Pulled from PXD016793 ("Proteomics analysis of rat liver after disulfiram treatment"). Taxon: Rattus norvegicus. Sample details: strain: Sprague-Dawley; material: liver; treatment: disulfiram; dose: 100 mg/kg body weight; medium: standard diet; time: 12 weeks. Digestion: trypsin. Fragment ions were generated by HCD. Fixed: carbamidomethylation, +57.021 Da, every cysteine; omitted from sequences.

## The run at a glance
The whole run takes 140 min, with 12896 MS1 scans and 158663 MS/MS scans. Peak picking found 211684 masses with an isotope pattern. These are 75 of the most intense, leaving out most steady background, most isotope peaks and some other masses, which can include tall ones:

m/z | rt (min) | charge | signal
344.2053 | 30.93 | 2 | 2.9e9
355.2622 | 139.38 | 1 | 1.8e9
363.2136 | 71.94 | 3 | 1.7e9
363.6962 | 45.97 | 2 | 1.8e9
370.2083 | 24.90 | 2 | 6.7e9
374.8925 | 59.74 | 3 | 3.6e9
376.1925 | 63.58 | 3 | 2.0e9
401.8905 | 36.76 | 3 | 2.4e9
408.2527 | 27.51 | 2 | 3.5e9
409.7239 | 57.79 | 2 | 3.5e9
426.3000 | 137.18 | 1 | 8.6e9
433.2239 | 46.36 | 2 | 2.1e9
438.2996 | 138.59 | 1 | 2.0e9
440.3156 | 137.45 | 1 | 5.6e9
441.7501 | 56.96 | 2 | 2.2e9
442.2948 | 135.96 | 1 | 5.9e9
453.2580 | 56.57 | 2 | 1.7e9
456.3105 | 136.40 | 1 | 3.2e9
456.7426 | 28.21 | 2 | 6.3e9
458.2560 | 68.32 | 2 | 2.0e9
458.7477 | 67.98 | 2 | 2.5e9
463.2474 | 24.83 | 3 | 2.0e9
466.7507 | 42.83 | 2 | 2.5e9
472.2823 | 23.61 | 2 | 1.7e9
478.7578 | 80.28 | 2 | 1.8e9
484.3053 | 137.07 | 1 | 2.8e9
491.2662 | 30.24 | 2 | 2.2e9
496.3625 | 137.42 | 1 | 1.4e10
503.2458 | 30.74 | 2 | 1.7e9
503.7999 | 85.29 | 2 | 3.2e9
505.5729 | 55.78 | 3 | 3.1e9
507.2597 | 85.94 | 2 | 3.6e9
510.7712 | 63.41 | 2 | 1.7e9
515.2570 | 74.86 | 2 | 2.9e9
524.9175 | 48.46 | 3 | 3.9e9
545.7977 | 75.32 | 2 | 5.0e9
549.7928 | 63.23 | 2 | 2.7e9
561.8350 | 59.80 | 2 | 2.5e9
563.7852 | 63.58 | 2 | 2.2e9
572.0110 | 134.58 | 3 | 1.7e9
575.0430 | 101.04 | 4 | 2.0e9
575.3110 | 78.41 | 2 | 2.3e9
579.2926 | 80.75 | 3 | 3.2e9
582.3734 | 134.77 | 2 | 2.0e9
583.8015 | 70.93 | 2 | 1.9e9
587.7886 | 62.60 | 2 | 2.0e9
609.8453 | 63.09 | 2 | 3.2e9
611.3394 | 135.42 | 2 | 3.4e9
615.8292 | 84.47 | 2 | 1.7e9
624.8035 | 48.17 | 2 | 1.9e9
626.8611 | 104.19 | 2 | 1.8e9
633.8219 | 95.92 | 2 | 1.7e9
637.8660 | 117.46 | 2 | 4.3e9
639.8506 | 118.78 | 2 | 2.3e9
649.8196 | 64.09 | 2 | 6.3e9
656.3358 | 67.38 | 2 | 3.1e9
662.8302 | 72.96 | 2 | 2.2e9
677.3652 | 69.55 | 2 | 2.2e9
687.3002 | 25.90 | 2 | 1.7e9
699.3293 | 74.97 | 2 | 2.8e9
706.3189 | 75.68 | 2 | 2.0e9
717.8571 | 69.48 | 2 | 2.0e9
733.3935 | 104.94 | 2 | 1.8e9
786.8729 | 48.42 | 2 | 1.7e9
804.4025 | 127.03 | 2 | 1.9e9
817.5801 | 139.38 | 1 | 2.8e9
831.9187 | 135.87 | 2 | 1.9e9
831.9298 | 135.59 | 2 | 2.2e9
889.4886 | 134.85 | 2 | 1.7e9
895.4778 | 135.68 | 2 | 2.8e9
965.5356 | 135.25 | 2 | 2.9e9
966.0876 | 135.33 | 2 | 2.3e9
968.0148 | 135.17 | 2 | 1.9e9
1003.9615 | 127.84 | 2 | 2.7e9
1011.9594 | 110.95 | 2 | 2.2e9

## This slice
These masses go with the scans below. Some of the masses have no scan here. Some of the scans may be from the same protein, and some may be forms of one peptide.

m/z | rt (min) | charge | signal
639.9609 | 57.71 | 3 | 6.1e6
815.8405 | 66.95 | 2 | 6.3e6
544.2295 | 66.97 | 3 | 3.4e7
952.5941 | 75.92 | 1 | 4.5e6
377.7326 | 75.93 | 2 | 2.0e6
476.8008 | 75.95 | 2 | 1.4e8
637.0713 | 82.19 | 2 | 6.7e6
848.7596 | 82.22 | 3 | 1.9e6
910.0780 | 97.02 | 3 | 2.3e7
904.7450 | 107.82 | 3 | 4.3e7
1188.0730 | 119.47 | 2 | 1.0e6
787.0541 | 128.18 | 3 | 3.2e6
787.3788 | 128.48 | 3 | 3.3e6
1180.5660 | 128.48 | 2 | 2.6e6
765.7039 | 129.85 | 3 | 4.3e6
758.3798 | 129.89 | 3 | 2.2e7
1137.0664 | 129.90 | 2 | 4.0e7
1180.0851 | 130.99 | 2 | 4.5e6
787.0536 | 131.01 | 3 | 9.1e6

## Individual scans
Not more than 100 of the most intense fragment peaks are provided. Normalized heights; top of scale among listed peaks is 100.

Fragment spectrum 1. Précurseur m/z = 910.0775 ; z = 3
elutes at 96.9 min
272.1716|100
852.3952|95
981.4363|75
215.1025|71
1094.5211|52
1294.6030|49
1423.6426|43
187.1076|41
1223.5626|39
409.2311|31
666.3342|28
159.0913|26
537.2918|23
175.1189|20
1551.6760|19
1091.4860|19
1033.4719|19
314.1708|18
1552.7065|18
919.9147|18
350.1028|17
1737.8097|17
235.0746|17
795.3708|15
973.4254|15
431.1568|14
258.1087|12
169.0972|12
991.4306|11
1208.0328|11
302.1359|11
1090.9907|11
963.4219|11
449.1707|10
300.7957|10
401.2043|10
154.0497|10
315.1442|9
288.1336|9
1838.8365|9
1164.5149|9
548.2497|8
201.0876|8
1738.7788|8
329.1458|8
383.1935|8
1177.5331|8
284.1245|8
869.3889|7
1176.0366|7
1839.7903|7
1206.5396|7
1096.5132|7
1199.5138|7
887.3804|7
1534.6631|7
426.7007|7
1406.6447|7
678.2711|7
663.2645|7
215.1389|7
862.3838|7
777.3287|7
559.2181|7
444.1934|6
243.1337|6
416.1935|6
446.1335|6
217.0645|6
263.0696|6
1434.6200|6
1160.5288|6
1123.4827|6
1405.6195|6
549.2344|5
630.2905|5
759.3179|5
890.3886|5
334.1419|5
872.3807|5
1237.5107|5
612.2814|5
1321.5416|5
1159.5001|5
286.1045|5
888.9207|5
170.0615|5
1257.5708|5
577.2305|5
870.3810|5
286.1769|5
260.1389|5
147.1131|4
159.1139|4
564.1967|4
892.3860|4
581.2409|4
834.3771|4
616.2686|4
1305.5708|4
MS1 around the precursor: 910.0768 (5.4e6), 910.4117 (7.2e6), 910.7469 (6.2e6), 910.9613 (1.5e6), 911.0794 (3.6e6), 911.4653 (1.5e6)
Ions assigned:
159.0913  imm. W
175.1189  y1
187.1076  a2
201.0876  internal EA
215.1025  b2
215.1389  internal LT
217.0645  internal SM[+15.9949]-H2O
235.0746  internal SM[+15.9949]
243.1337  internal EL
258.1087  internal QE
260.1389  internal TW-CO
263.0696  internal M[+15.9949]D
272.1716  y2
284.1245  internal DVS-H2O
286.1769  a3
288.1336  internal TW
302.1359  internal DVS
314.1708  b3
315.1442  internal WQ
329.1458  internal QEA
334.1419  internal VSM[+15.9949]
350.1028  internal SM[+15.9949]D
383.1935  b4-H2O
401.2043  b4
409.2311  y3
416.1935  internal TWQ
426.7007  y7^2
449.1707  internal DVSM[+15.9949]
537.2918  y4
612.2814  y10^2
663.2645  b6
666.3342  y5
795.3708  y6
834.3771  y7-H2O
852.3952  y7
869.3889  y14^2
872.3807  b9-H2O
890.3886  b9
919.9147  y15^2
963.4219  y8-H2O
973.4254  b10-H2O
981.4363  y8
991.4306  b10
1033.4719  y18^2
1090.9907  y19^2
1091.4860  y19^2 iso1
1094.5211  y9
1159.5001  b11-H2O
1164.5149  y20^2
1176.0366  y21-CH4SO^2
1177.5331  b11
1199.5138  y21-NH3^2
1206.5396  y10-NH3
1208.0328  y21^2
1223.5626  y10
1257.5708  y22^2
1294.6030  y11
1305.5708  b12
1405.6195  y12-H2O
1406.6447  y12-NH3
1423.6426  y12
1434.6200  b13
1534.6631  y13-NH3
1551.6760  y13
1737.8097  y14
1838.8365  y15
Top candidate: VDVSM[+15.9949]DGGLTWQEAELEGEEQHPR
Est. probability: 0.99

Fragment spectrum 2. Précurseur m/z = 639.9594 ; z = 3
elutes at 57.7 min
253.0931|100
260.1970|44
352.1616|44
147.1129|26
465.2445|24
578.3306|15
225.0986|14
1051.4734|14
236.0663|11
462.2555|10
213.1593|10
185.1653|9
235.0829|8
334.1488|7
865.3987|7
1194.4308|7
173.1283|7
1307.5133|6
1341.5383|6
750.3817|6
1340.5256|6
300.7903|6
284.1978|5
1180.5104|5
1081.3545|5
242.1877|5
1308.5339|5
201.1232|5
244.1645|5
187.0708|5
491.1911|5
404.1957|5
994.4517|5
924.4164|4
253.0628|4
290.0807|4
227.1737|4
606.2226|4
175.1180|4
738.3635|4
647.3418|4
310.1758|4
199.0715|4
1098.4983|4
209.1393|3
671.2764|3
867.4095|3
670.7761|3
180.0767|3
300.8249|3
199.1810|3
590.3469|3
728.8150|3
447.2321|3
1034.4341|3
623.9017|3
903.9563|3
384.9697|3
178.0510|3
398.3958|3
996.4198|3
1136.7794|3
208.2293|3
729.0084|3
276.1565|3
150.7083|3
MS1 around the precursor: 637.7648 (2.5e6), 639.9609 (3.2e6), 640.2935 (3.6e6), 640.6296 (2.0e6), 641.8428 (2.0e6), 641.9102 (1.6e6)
Ions assigned:
147.1129  y1
185.1653  internal VL-CO
187.0708  internal EG
199.1810  internal LL-CO
213.1593  internal VL
225.0986  a2
227.1737  internal LL
235.0829  b2-H2O
242.1877  y2-H2O
253.0931  b2
260.1970  y2
290.0807  internal CE
334.1488  b3-H2O
352.1616  b3
447.2321  b4-H2O
462.2555  y4
465.2445  b4
491.1911  internal DCKS
578.3306  b5
590.3469  y5
670.7761  y11^2
671.2764  y11^2 iso1
728.8150  b12^2
738.3635  b6
750.3817  y6
865.3987  y7
867.4095  b7
924.4164  b8
994.4517  y8
1051.4734  y9
1180.5104  y10
Top candidate: DHVLLCEGEDCKSDLK
Est. probability: 0.99

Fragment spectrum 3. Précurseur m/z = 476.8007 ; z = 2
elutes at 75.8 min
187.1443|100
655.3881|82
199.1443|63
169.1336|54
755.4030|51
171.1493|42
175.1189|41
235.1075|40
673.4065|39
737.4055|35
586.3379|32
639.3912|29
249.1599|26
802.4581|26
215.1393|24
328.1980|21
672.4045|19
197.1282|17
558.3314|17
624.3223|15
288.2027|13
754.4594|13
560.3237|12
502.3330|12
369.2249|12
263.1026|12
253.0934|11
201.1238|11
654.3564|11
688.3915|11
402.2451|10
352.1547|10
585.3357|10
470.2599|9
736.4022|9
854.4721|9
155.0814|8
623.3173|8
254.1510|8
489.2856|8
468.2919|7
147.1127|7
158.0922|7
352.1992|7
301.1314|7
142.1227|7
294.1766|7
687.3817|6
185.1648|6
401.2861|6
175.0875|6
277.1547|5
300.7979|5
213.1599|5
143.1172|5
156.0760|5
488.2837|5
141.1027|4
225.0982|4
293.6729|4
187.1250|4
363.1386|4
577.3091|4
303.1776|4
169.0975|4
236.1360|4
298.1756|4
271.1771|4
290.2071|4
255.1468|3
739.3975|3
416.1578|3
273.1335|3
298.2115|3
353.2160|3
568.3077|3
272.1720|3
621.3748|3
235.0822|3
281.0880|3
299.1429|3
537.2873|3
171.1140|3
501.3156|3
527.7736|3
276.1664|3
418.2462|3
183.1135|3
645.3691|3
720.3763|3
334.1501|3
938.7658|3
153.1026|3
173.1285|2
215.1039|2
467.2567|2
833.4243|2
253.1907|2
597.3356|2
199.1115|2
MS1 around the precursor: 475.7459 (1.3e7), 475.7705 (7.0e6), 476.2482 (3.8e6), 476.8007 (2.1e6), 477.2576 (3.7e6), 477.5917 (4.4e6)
Ions assigned:
158.0922  y1-NH3
171.1493  a2
175.1189  y1
199.1443  b2
254.1510  internal VPG
298.2115  b3
303.1776  y3
328.1980  y7^2
353.2160  internal VVPG
402.2451  y4
468.2919  precursor-NH3^2
501.3156  y5
558.3314  y6
655.3881  y7
754.4594  y8
Top candidate: VVVPGVVGAR
Est. probability: 0.99

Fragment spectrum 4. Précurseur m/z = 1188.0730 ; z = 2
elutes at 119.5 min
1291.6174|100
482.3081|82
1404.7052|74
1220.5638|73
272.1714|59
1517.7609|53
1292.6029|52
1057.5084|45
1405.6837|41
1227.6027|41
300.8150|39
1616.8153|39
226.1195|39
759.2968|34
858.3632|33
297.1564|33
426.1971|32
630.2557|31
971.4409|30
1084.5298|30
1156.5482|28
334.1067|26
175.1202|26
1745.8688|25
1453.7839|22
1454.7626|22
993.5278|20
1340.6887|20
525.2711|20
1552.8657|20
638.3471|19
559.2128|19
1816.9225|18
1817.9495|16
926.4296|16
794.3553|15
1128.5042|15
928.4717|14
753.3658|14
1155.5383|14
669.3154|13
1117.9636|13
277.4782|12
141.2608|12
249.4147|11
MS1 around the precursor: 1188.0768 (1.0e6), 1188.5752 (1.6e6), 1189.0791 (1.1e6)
Ions assigned:
175.1202  y1
226.1195  internal PQ
272.1714  y2
297.1564  internal PQA
334.1067  b3
426.1971  internal PQAE
482.3081  y4
559.2128  b5
630.2557  b6
638.3471  internal PQAEVL
759.2968  b7
858.3632  b8
928.4717  y8
971.4409  b9
1057.5084  y9
1084.5298  b10
1220.5638  y10
1227.6027  y11-CH4SO
1291.6174  y11
1340.6887  y12-CH4SO
1404.7052  y12
1453.7839  y13-CH4SO
1517.7609  y13
1616.8153  y14
1745.8688  y15
1816.9225  y16
Top candidate: AM[+15.9949]DPQAEVLLAYEM[+15.9949]NGQPLPR
Est. probability: 0.99

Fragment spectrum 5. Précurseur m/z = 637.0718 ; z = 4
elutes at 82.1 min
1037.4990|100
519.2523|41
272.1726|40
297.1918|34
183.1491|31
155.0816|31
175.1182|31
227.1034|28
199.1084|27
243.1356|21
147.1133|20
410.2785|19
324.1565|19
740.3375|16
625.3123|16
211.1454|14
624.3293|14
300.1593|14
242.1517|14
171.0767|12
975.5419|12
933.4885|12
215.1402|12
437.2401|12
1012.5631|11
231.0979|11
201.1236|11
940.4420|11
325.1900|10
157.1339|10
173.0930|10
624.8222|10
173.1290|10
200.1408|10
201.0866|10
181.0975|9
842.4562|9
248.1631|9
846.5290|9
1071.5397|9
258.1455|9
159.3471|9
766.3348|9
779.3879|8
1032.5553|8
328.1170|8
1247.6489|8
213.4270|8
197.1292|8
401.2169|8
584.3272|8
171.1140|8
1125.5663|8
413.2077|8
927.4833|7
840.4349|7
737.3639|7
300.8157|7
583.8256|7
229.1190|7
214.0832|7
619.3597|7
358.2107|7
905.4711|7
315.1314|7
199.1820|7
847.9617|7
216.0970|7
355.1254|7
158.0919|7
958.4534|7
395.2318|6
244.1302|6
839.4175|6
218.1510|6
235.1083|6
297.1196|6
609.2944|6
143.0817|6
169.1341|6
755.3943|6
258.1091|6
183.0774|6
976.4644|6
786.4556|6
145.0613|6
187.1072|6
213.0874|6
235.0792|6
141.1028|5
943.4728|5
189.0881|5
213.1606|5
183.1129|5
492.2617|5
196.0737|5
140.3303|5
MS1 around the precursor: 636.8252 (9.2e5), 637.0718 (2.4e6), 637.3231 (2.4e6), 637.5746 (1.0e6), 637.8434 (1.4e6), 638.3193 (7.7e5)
Ions assigned:
145.0613  b2
158.0919  y1-NH3
175.1182  y1
214.0832  b3-H2O
272.1726  y2
297.1918  internal PAK
315.1314  b4-H2O
324.1565  internal PEP
401.2169  y3
410.2785  internal PAKI
413.2077  internal PTVD
437.2401  internal IPEP
519.2523  y9^2
624.3293  y11^2
625.3123  y5
737.3639  y13^2
740.3375  y6
933.4885  y17-NH3^2
940.4420  y8
958.4534  b10
1037.4990  y9
1071.5397  b11
1247.6489  y11
Top candidate: GSSTEAEPAKIPEPIPTVDSHEPR selected as M+1
Est. probability: 0.90

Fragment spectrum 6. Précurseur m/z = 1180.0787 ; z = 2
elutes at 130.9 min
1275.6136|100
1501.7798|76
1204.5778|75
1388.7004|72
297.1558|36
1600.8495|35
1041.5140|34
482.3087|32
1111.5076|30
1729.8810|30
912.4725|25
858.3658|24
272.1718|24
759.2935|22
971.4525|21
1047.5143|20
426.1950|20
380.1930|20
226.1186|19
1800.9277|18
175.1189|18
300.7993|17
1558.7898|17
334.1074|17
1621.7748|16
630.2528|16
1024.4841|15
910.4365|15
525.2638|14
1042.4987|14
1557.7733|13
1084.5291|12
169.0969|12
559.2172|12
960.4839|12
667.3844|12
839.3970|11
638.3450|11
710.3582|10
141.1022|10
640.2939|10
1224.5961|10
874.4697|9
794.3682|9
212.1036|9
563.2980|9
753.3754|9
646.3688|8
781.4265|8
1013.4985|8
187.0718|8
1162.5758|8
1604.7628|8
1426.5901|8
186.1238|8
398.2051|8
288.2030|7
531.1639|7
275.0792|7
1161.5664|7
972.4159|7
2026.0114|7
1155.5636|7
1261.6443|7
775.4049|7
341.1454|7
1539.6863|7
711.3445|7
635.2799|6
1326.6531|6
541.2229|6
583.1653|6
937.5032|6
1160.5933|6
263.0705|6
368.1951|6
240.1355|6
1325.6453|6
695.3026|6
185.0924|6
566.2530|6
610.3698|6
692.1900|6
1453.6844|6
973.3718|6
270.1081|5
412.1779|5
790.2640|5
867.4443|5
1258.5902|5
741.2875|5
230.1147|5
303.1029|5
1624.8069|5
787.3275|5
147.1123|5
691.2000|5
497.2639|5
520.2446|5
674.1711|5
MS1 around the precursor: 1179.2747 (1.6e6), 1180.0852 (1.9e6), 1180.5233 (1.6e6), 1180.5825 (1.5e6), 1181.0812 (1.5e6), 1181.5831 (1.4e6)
Relative to scan 4, the neutral mass is about 15.99 Da lighter. The peaks in common include that scan's b6, b7, b8, b9, b10, y1, y2 and y4. Moved by the same mass: scan 4's y8 to 912.4725, y9 to 1041.5140, y10 to 1204.5778, y11 to 1275.6136, y12 to 1388.7004.
Ions assigned:
175.1189  y1
226.1186  internal PQ
263.0705  internal M[+15.9949]D
270.1081  b3-CH4SO
272.1718  y2
297.1558  internal PQA
334.1074  b3
341.1454  internal DPQ
426.1950  internal PQAE
482.3087  y4
525.2638  internal PQAEV
559.2172  b5
566.2530  b6-CH4SO
610.3698  y5
630.2528  b6
667.3844  y6
695.3026  b7-CH4SO
741.2875  b7-H2O
759.2935  b7
781.4265  y7
794.3682  b8-CH4SO
858.3658  b8
912.4725  y8
971.4525  b9
1024.4841  y9-NH3
1041.5140  y9
1084.5291  b10
1155.5636  b11
1204.5778  y10
1258.5902  y11-NH3
1275.6136  y11
1388.7004  y12
1501.7798  y13
1600.8495  y14
1729.8810  y15
1800.9277  y16
Top candidate: AM[+15.9949]DPQAEVLLAYEMNGQPLPR
Est. probability: 0.99

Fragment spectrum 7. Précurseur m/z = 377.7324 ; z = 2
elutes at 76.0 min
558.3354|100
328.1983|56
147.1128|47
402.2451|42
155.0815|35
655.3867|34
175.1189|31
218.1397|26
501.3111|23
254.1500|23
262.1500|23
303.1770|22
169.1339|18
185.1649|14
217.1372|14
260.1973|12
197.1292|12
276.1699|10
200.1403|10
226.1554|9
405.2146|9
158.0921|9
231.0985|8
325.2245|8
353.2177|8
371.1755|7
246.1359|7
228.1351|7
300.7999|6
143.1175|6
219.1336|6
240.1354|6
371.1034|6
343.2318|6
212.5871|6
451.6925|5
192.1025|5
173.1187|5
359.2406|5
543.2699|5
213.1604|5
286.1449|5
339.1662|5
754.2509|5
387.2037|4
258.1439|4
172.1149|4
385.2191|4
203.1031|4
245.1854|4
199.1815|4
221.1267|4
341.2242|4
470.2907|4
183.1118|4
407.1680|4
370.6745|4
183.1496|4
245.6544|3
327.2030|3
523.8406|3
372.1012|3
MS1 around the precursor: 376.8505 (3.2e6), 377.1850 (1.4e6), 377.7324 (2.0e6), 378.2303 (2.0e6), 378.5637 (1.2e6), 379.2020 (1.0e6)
Relative to scan 3, the neutral mass is about 198.14 Da lighter. The two peak together, so the shorter may have broken off the longer in the ion source. Recurring here: that scan's y1, y3, y4, y5, y6, y7 and y7^2.
Ions assigned:
155.0815  internal PG
158.0921  y1-NH3
169.1339  a2
175.1189  y1
197.1292  b2
226.1554  a3
228.1351  internal VGA
254.1500  b3
303.1770  y3
325.2245  a4
327.2030  internal VVGA
328.1983  y7^2
353.2177  b4
385.2191  y4-NH3
402.2451  y4
501.3111  y5
558.3354  y6
655.3867  y7
Top candidate: VPGVVGAR
Est. probability: 0.99

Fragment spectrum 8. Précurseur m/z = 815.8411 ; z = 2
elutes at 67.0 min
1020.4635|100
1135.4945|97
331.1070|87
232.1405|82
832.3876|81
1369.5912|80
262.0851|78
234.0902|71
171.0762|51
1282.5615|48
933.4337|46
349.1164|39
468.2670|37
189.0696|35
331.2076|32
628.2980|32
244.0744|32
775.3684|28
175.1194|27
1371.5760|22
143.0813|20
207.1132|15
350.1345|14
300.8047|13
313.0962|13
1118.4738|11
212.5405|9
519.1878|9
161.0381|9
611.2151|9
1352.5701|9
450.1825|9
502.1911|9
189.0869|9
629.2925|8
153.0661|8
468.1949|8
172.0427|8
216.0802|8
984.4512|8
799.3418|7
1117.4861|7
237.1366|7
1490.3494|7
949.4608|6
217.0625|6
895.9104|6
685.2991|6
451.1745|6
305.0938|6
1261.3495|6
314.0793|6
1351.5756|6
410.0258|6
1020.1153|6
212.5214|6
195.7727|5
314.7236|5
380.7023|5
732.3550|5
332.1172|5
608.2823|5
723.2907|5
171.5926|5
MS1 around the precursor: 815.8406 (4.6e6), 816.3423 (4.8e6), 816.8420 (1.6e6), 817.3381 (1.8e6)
Ions assigned:
171.0762  internal TS-H2O
175.1194  y1
189.0869  internal TS
232.1405  y2
234.0902  a2
237.1366  internal HV
244.0744  b2-H2O
262.0851  b2
331.1070  b3-H2O
331.2076  y3
349.1164  b3
350.1345  internal SFD
468.2670  y4
611.2151  b5
628.2980  y5
685.2991  y12^2
775.3684  y6
832.3876  y7
933.4337  y8
1020.4635  y9
1117.4861  y10-H2O
1118.4738  y10-NH3
1135.4945  y10
1282.5615  y11
1351.5756  y12-H2O
1352.5701  y12-NH3
1369.5912  y12
Top candidate: CTSFDSTGFCHVGR
Est. probability: 0.99

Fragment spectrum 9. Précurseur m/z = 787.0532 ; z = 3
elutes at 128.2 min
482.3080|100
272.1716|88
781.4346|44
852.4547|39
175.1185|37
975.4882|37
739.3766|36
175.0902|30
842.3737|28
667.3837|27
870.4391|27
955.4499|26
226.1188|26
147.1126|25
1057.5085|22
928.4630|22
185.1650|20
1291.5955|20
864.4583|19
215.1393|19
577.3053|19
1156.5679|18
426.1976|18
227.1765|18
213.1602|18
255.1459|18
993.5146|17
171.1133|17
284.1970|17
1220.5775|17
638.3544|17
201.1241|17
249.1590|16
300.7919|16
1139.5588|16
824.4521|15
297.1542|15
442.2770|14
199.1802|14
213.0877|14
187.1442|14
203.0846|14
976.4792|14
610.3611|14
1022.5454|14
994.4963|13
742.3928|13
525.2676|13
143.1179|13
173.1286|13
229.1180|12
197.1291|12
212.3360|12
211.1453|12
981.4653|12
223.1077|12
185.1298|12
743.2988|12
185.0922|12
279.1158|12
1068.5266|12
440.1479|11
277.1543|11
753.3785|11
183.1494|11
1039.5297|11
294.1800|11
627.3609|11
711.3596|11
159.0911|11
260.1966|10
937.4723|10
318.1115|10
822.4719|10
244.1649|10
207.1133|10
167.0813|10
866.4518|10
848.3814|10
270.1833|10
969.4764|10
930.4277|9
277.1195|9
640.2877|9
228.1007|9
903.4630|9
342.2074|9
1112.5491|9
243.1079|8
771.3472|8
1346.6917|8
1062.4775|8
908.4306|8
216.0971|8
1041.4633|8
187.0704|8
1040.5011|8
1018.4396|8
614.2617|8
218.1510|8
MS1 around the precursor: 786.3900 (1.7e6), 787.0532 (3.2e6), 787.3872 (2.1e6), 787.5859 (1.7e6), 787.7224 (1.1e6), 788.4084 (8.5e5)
The same neutral mass as scan 6, in a different charge state, but 3 min earlier. A modification may sit on another residue here, which would move the fragments between the two sites. The peaks in common include that scan's y1, y2, y4, y5, y6 and y7.
Ions assigned:
175.0902  a2
175.1185  y1
203.0846  b2
255.1459  y2-NH3
272.1716  y2
297.1542  internal PQA
318.1115  b3
426.1976  internal PQAE
440.1479  internal YEM[+15.9949]
482.3080  y4
525.2676  internal PQAEV
610.3611  y5
614.2617  b6
667.3837  y6
743.2988  b7
781.4346  y7
842.3737  b8
864.4583  y15-H2O^2
928.4630  y8
955.4499  b9
993.5146  y9-CH4SO
1040.5011  y9-NH3
1057.5085  y9
1068.5266  b10
1139.5588  b11
1156.5679  y10-CH4SO
1220.5775  y10
1291.5955  y11
Top candidate: AMDPQAEVLLAYEM[+15.9949]NGQPLPR
Est. probability: 0.99

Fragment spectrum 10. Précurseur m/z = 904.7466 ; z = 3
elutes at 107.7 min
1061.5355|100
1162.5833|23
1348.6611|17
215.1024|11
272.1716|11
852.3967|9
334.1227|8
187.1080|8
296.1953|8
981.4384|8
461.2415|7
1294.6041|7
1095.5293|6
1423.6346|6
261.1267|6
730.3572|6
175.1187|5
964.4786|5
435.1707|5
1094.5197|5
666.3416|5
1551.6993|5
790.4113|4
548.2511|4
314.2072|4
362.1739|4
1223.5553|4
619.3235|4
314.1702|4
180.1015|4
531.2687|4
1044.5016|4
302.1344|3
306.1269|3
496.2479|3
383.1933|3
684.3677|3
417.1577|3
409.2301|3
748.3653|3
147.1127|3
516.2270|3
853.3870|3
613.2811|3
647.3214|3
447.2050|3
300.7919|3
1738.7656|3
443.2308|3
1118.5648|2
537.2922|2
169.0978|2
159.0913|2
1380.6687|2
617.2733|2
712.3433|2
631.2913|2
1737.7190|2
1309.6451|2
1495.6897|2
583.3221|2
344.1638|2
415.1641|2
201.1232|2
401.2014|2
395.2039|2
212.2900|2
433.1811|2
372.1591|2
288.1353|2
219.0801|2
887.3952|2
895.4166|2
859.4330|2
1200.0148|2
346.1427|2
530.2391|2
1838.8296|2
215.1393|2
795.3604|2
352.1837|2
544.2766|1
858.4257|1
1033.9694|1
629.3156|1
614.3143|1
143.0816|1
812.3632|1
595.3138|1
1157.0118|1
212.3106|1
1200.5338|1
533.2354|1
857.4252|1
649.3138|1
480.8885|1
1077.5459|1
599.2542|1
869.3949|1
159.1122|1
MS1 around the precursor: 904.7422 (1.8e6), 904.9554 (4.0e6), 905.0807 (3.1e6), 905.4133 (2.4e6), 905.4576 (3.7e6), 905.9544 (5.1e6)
Against scan 1, the neutral mass is about 15.99 Da lighter. Shared peaks include that scan's y8, y9, y10, y11, y12, y13, y14^2 and y15.
Ions assigned:
159.0913  imm. W
175.1187  y1
187.1080  a2
215.1024  b2
272.1716  y2
302.1344  internal DVS
314.1702  b3
383.1933  b4-H2O
401.2014  b4
409.2301  y3
537.2922  y4
852.3967  y7
869.3949  y14^2
981.4384  y8
1094.5197  y9
1095.5293  y9 iso1
1223.5553  y10
1294.6041  y11
1423.6346  y12
1551.6993  y13
1838.8296  y15
Top candidate: VDVSMDGGLTWQEAELEGEEQHPR
Est. probability: 0.99

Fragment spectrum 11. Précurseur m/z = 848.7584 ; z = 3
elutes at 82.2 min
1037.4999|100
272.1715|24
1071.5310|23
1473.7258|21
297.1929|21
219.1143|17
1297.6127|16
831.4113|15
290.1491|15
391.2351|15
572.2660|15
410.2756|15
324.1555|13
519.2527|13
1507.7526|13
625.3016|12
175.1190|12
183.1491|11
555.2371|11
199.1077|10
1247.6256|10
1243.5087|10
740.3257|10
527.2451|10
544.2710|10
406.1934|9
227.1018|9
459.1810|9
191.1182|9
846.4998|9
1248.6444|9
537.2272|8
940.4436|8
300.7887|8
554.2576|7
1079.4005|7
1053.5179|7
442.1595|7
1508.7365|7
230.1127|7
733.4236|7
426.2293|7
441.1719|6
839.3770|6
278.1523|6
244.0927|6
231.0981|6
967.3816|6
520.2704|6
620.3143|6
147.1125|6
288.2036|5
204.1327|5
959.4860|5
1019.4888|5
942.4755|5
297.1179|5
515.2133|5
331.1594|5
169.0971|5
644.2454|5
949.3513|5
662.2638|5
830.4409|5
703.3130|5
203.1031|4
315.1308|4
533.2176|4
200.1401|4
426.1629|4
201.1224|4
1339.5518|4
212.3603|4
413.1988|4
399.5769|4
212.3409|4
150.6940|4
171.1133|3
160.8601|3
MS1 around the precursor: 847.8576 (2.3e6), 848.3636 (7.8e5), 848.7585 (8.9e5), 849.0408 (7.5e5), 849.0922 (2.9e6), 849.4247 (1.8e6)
Ions assigned:
169.0971  internal PA
171.1133  internal PT-CO
175.1190  y1
199.1077  internal PT
200.1401  internal AK
201.1224  internal TV
203.1031  internal TE-CO
227.1018  internal EP
231.0981  internal TE
272.1715  y2
297.1929  internal PAK
315.1308  b4-H2O
324.1555  internal PEP
410.2756  internal PAKI
413.1988  internal PTVD
426.2293  internal EPAK
515.2133  b6-H2O
519.2527  y9^2
520.2704  y4-H2O
533.2176  b6
625.3016  y5
644.2454  b7-H2O
662.2638  b7
740.3257  y6
940.4436  y8
1019.4888  y9-H2O
1037.4999  y9
1053.5179  b11-H2O
1071.5310  b11
1247.6256  y11
1297.6127  b13
1473.7258  y13
1507.7526  b15
Top candidate: GSSTEAEPAKIPEPIPTVDSHEPR
Est. probability: 0.90

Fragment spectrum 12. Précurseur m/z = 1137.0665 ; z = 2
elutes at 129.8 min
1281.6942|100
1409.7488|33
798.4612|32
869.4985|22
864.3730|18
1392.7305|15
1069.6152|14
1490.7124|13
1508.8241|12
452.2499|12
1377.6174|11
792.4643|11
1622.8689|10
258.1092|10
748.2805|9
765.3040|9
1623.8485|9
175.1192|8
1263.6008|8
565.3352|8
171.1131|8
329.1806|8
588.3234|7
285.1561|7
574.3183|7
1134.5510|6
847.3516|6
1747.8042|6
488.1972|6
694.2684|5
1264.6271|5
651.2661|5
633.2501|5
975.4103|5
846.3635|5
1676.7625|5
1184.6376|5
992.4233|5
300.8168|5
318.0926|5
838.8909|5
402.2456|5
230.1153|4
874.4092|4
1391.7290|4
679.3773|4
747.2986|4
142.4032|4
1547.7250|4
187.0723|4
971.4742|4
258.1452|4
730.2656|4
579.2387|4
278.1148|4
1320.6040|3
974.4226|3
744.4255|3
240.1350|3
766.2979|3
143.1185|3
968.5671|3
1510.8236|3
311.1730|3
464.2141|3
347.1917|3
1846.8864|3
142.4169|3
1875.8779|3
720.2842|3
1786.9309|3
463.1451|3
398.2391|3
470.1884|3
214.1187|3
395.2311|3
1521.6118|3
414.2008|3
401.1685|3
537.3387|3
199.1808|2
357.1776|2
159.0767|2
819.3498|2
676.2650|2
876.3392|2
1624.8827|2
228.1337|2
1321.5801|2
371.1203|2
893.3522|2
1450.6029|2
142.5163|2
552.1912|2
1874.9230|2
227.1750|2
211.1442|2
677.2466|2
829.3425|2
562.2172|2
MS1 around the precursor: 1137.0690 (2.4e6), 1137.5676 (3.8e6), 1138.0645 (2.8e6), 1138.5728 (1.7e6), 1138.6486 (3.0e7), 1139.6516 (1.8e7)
Ions assigned:
143.1185  a2
171.1131  b2
175.1192  y1
211.1442  internal PI
214.1187  internal NV
228.1337  internal VQ
258.1452  a3
278.1148  internal YN
318.0926  internal DDS
401.1685  b4
402.2456  y3
464.2141  internal SYNV
470.1884  b5-H2O
488.1972  b5
588.3234  y4
633.2501  b6-H2O
651.2661  b6
747.2986  b7-H2O
748.2805  b7-NH3
765.3040  b7
798.4612  y6
846.3635  b8-H2O
847.3516  b8-NH3
864.3730  b8
869.4985  y7
968.5671  y8
974.4226  b9-H2O
975.4103  b9-NH3
992.4233  b9
1069.6152  y9
1184.6376  y10
1281.6942  y11
1391.7290  y12-H2O
1392.7305  y12-NH3
1409.7488  y12
1508.8241  y13
1622.8689  y14
Top candidate: AVDDSYNVQPDTVAPIWNLR
Est. probability: 0.99

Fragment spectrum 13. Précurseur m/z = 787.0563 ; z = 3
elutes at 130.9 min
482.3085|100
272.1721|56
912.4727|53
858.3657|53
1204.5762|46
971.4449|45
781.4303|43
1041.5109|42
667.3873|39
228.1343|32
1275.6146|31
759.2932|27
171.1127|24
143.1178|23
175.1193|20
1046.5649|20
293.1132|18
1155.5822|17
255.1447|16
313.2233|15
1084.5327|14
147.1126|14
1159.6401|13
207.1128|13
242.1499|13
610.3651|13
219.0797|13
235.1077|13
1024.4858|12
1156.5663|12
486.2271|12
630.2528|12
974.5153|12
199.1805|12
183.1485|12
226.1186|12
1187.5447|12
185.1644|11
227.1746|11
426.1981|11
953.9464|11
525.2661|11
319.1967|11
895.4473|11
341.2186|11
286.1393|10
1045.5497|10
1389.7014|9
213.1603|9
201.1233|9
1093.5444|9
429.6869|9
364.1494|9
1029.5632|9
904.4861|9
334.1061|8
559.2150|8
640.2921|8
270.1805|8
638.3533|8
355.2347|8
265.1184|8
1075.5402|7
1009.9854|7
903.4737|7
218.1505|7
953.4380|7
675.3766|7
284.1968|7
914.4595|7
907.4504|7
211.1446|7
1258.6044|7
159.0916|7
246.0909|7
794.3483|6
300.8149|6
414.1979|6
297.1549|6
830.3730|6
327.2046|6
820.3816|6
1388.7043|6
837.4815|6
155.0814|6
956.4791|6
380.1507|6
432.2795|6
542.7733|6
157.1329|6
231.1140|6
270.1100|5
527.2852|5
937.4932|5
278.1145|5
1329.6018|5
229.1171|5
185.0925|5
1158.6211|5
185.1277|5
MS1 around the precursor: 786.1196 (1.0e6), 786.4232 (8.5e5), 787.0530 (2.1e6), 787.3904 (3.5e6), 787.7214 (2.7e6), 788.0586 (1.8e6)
Same neutral mass as scan 6, at another charge and at about the same time. Recurring here: scan 6's y5, y6, y7, y8, y9, y10, y11 and y12.
Ions assigned:
155.0814  b2-CH4SO
157.1329  internal LA-CO
175.1193  y1
183.1485  internal PL-CO
185.1277  internal LA
185.1644  internal VL-CO
199.1805  internal LL-CO
201.1233  internal EV-CO
207.1128  internal AY-CO
211.1446  internal PL
213.1603  internal VL
219.0797  b2
226.1186  internal PQ
227.1746  internal LL
229.1171  internal EV
235.1077  internal AY
246.0909  internal MN
255.1447  y2-NH3
265.1184  internal YE-CO
270.1100  b3-CH4SO
272.1721  y2
293.1132  internal YE
297.1549  internal PQA
334.1061  b3
364.1494  internal AYE
426.1981  internal PQAE
482.3085  y4
525.2661  internal PQAEV
559.2150  b5
610.3651  y5
630.2528  b6
638.3533  internal PQAEVL
667.3873  y6
759.2932  b7
781.4303  y7
830.3730  a8
858.3657  b8
895.4473  y8-NH3
907.4504  b9-CH4SO
912.4727  y8
953.4380  b9-H2O
956.4791  y17-NH3^2
971.4449  b9
1024.4858  y9-NH3
1041.5109  y9
1084.5327  b10
1155.5822  b11
1187.5447  y10-NH3
1204.5762  y10
1275.6146  y11
1388.7043  y12
1389.7014  y12 iso1
Top candidate: AM[+15.9949]DPQAEVLLAYEMNGQPLPR
Est. probability: 0.99

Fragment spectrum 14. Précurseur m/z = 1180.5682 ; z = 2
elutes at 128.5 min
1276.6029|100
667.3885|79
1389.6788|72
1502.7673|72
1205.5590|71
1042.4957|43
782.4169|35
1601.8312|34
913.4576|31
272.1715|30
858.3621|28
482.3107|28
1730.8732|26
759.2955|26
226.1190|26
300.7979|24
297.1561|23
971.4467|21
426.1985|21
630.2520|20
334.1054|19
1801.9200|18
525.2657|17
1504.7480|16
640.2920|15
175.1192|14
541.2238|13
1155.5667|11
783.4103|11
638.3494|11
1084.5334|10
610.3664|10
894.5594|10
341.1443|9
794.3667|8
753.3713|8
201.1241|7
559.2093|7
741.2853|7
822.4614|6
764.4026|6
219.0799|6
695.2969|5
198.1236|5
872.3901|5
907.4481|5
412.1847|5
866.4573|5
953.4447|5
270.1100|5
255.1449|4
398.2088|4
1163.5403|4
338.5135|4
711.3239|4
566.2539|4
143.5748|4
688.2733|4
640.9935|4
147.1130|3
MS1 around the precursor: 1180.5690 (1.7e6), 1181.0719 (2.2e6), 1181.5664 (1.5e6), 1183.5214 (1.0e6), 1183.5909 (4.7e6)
Against scan 13, this peptide measures about 0.97 Da heavier. Recurring here: scan 13's b9, b10, b11, y1, y2, y4, y5 and y6. Moved by the same mass: that scan's y7 to 782.4169, y8 to 913.4576, y9 to 1042.4957, y10 to 1205.5590, y11 to 1276.6029.
Ions assigned:
175.1192  y1
198.1236  internal PQ-CO
219.0799  b2
226.1190  internal PQ
255.1449  y2-NH3
270.1100  b3-CH4SO
272.1715  y2
297.1561  internal PQA
334.1054  b3
341.1443  internal DPQ
412.1847  internal DPQA
426.1985  internal PQAE
482.3107  y4
525.2657  internal PQAEV
559.2093  b5
566.2539  b6-CH4SO
610.3664  y5
630.2520  b6
638.3494  internal PQAEVL
667.3885  y6
695.2969  b7-CH4SO
741.2853  b7-H2O
759.2955  b7
782.4169  y7
794.3667  b8-CH4SO
858.3621  b8
907.4481  b9-CH4SO
913.4576  y8
953.4447  b9-H2O
971.4467  b9
1042.4957  y9
1084.5334  b10
1155.5667  b11
1205.5590  y10
1276.6029  y11
1389.6788  y12
1502.7673  y13
1601.8312  y14
1730.8732  y15
1801.9200  y16
Top candidate: AM[+15.9949]DPQAEVLLAYEMN[+0.9840]GQPLPR
Est. probability: 0.99

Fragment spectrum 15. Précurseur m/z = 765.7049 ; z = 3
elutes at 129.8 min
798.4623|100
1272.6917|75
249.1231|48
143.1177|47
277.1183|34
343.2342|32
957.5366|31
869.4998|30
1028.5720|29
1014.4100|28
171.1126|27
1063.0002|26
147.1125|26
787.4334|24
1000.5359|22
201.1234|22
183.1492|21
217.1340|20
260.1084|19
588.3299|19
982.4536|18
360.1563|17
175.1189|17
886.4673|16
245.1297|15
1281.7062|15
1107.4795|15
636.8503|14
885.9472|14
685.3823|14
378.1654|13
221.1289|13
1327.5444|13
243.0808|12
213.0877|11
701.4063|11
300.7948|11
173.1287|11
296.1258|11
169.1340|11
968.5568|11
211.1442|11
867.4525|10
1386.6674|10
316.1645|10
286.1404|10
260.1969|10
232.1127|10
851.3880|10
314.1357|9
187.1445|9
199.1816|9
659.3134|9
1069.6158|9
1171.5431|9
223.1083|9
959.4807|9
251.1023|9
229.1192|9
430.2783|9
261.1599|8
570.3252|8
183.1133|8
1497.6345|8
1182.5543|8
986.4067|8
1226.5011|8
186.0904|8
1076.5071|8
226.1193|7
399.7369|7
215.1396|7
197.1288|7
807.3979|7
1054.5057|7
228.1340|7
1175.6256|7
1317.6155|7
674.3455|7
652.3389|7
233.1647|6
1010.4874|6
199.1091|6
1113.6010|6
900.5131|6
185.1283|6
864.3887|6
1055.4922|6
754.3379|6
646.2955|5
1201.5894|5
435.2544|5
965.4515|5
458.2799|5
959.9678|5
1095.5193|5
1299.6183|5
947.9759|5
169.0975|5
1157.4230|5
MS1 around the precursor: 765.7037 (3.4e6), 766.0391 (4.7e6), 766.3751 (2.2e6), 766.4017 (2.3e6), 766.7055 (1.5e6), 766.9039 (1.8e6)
Ions assigned: nothing assigned
Top candidate: unknown

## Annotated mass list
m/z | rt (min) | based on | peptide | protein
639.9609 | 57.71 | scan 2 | DHVLLCEGEDCKSDLK | Jpt2
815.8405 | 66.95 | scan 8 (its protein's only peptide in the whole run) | CTSFDSTGFCHVGR | Urinary protein 2 (P81828) (rests on one peptide)
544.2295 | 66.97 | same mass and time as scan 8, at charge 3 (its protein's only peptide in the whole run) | CTSFDSTGFCHVGR | Urinary protein 2 (P81828) (rests on one peptide)
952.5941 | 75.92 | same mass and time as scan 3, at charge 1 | VVVPGVVGAR | Suox
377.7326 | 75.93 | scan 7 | VPGVVGAR | Suox
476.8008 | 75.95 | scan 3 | VVVPGVVGAR | Suox
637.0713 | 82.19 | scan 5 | GSSTEAEPAKIPEPIPTVDSHEPR selected as M+1 | Jpt2
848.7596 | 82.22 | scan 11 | GSSTEAEPAKIPEPIPTVDSHEPR | Jpt2
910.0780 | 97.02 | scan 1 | VDVSM[+15.9949]DGGLTWQEAELEGEEQHPR | Suox
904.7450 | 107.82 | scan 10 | VDVSMDGGLTWQEAELEGEEQHPR | Suox
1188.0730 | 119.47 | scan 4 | AM[+15.9949]DPQAEVLLAYEM[+15.9949]NGQPLPR | Suox
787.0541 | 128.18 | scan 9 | AMDPQAEVLLAYEM[+15.9949]NGQPLPR | Suox
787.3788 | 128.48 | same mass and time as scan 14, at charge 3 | AM[+15.9949]DPQAEVLLAYEMN[+0.9840]GQPLPR | Suox
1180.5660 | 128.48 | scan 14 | AM[+15.9949]DPQAEVLLAYEMN[+0.9840]GQPLPR | Suox
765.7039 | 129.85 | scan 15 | unlabelled | -
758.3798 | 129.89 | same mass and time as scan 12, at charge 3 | AVDDSYNVQPDTVAPIWNLR | Suox
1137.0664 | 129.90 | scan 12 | AVDDSYNVQPDTVAPIWNLR | Suox
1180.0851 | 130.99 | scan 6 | AM[+15.9949]DPQAEVLLAYEMNGQPLPR | Suox
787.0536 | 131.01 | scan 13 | AM[+15.9949]DPQAEVLLAYEMNGQPLPR | Suox

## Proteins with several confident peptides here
- Scans 1, 3, 4, 6, 7, 9, 10, 12, 13 and 14: 5 peptides of Sulfite oxidase, mitochondrial (Suox, Q07116). These scans cover residues 340-360, 368-377, 461-484 and 511-530 of its 546 residues.
- Scans 2, 5 and 11: 2 peptides of Jupiter microtubule associated homolog 2 (Jpt2, Q5BK20). These scans cover residues 113-128 and 143-166 of its 190 residues.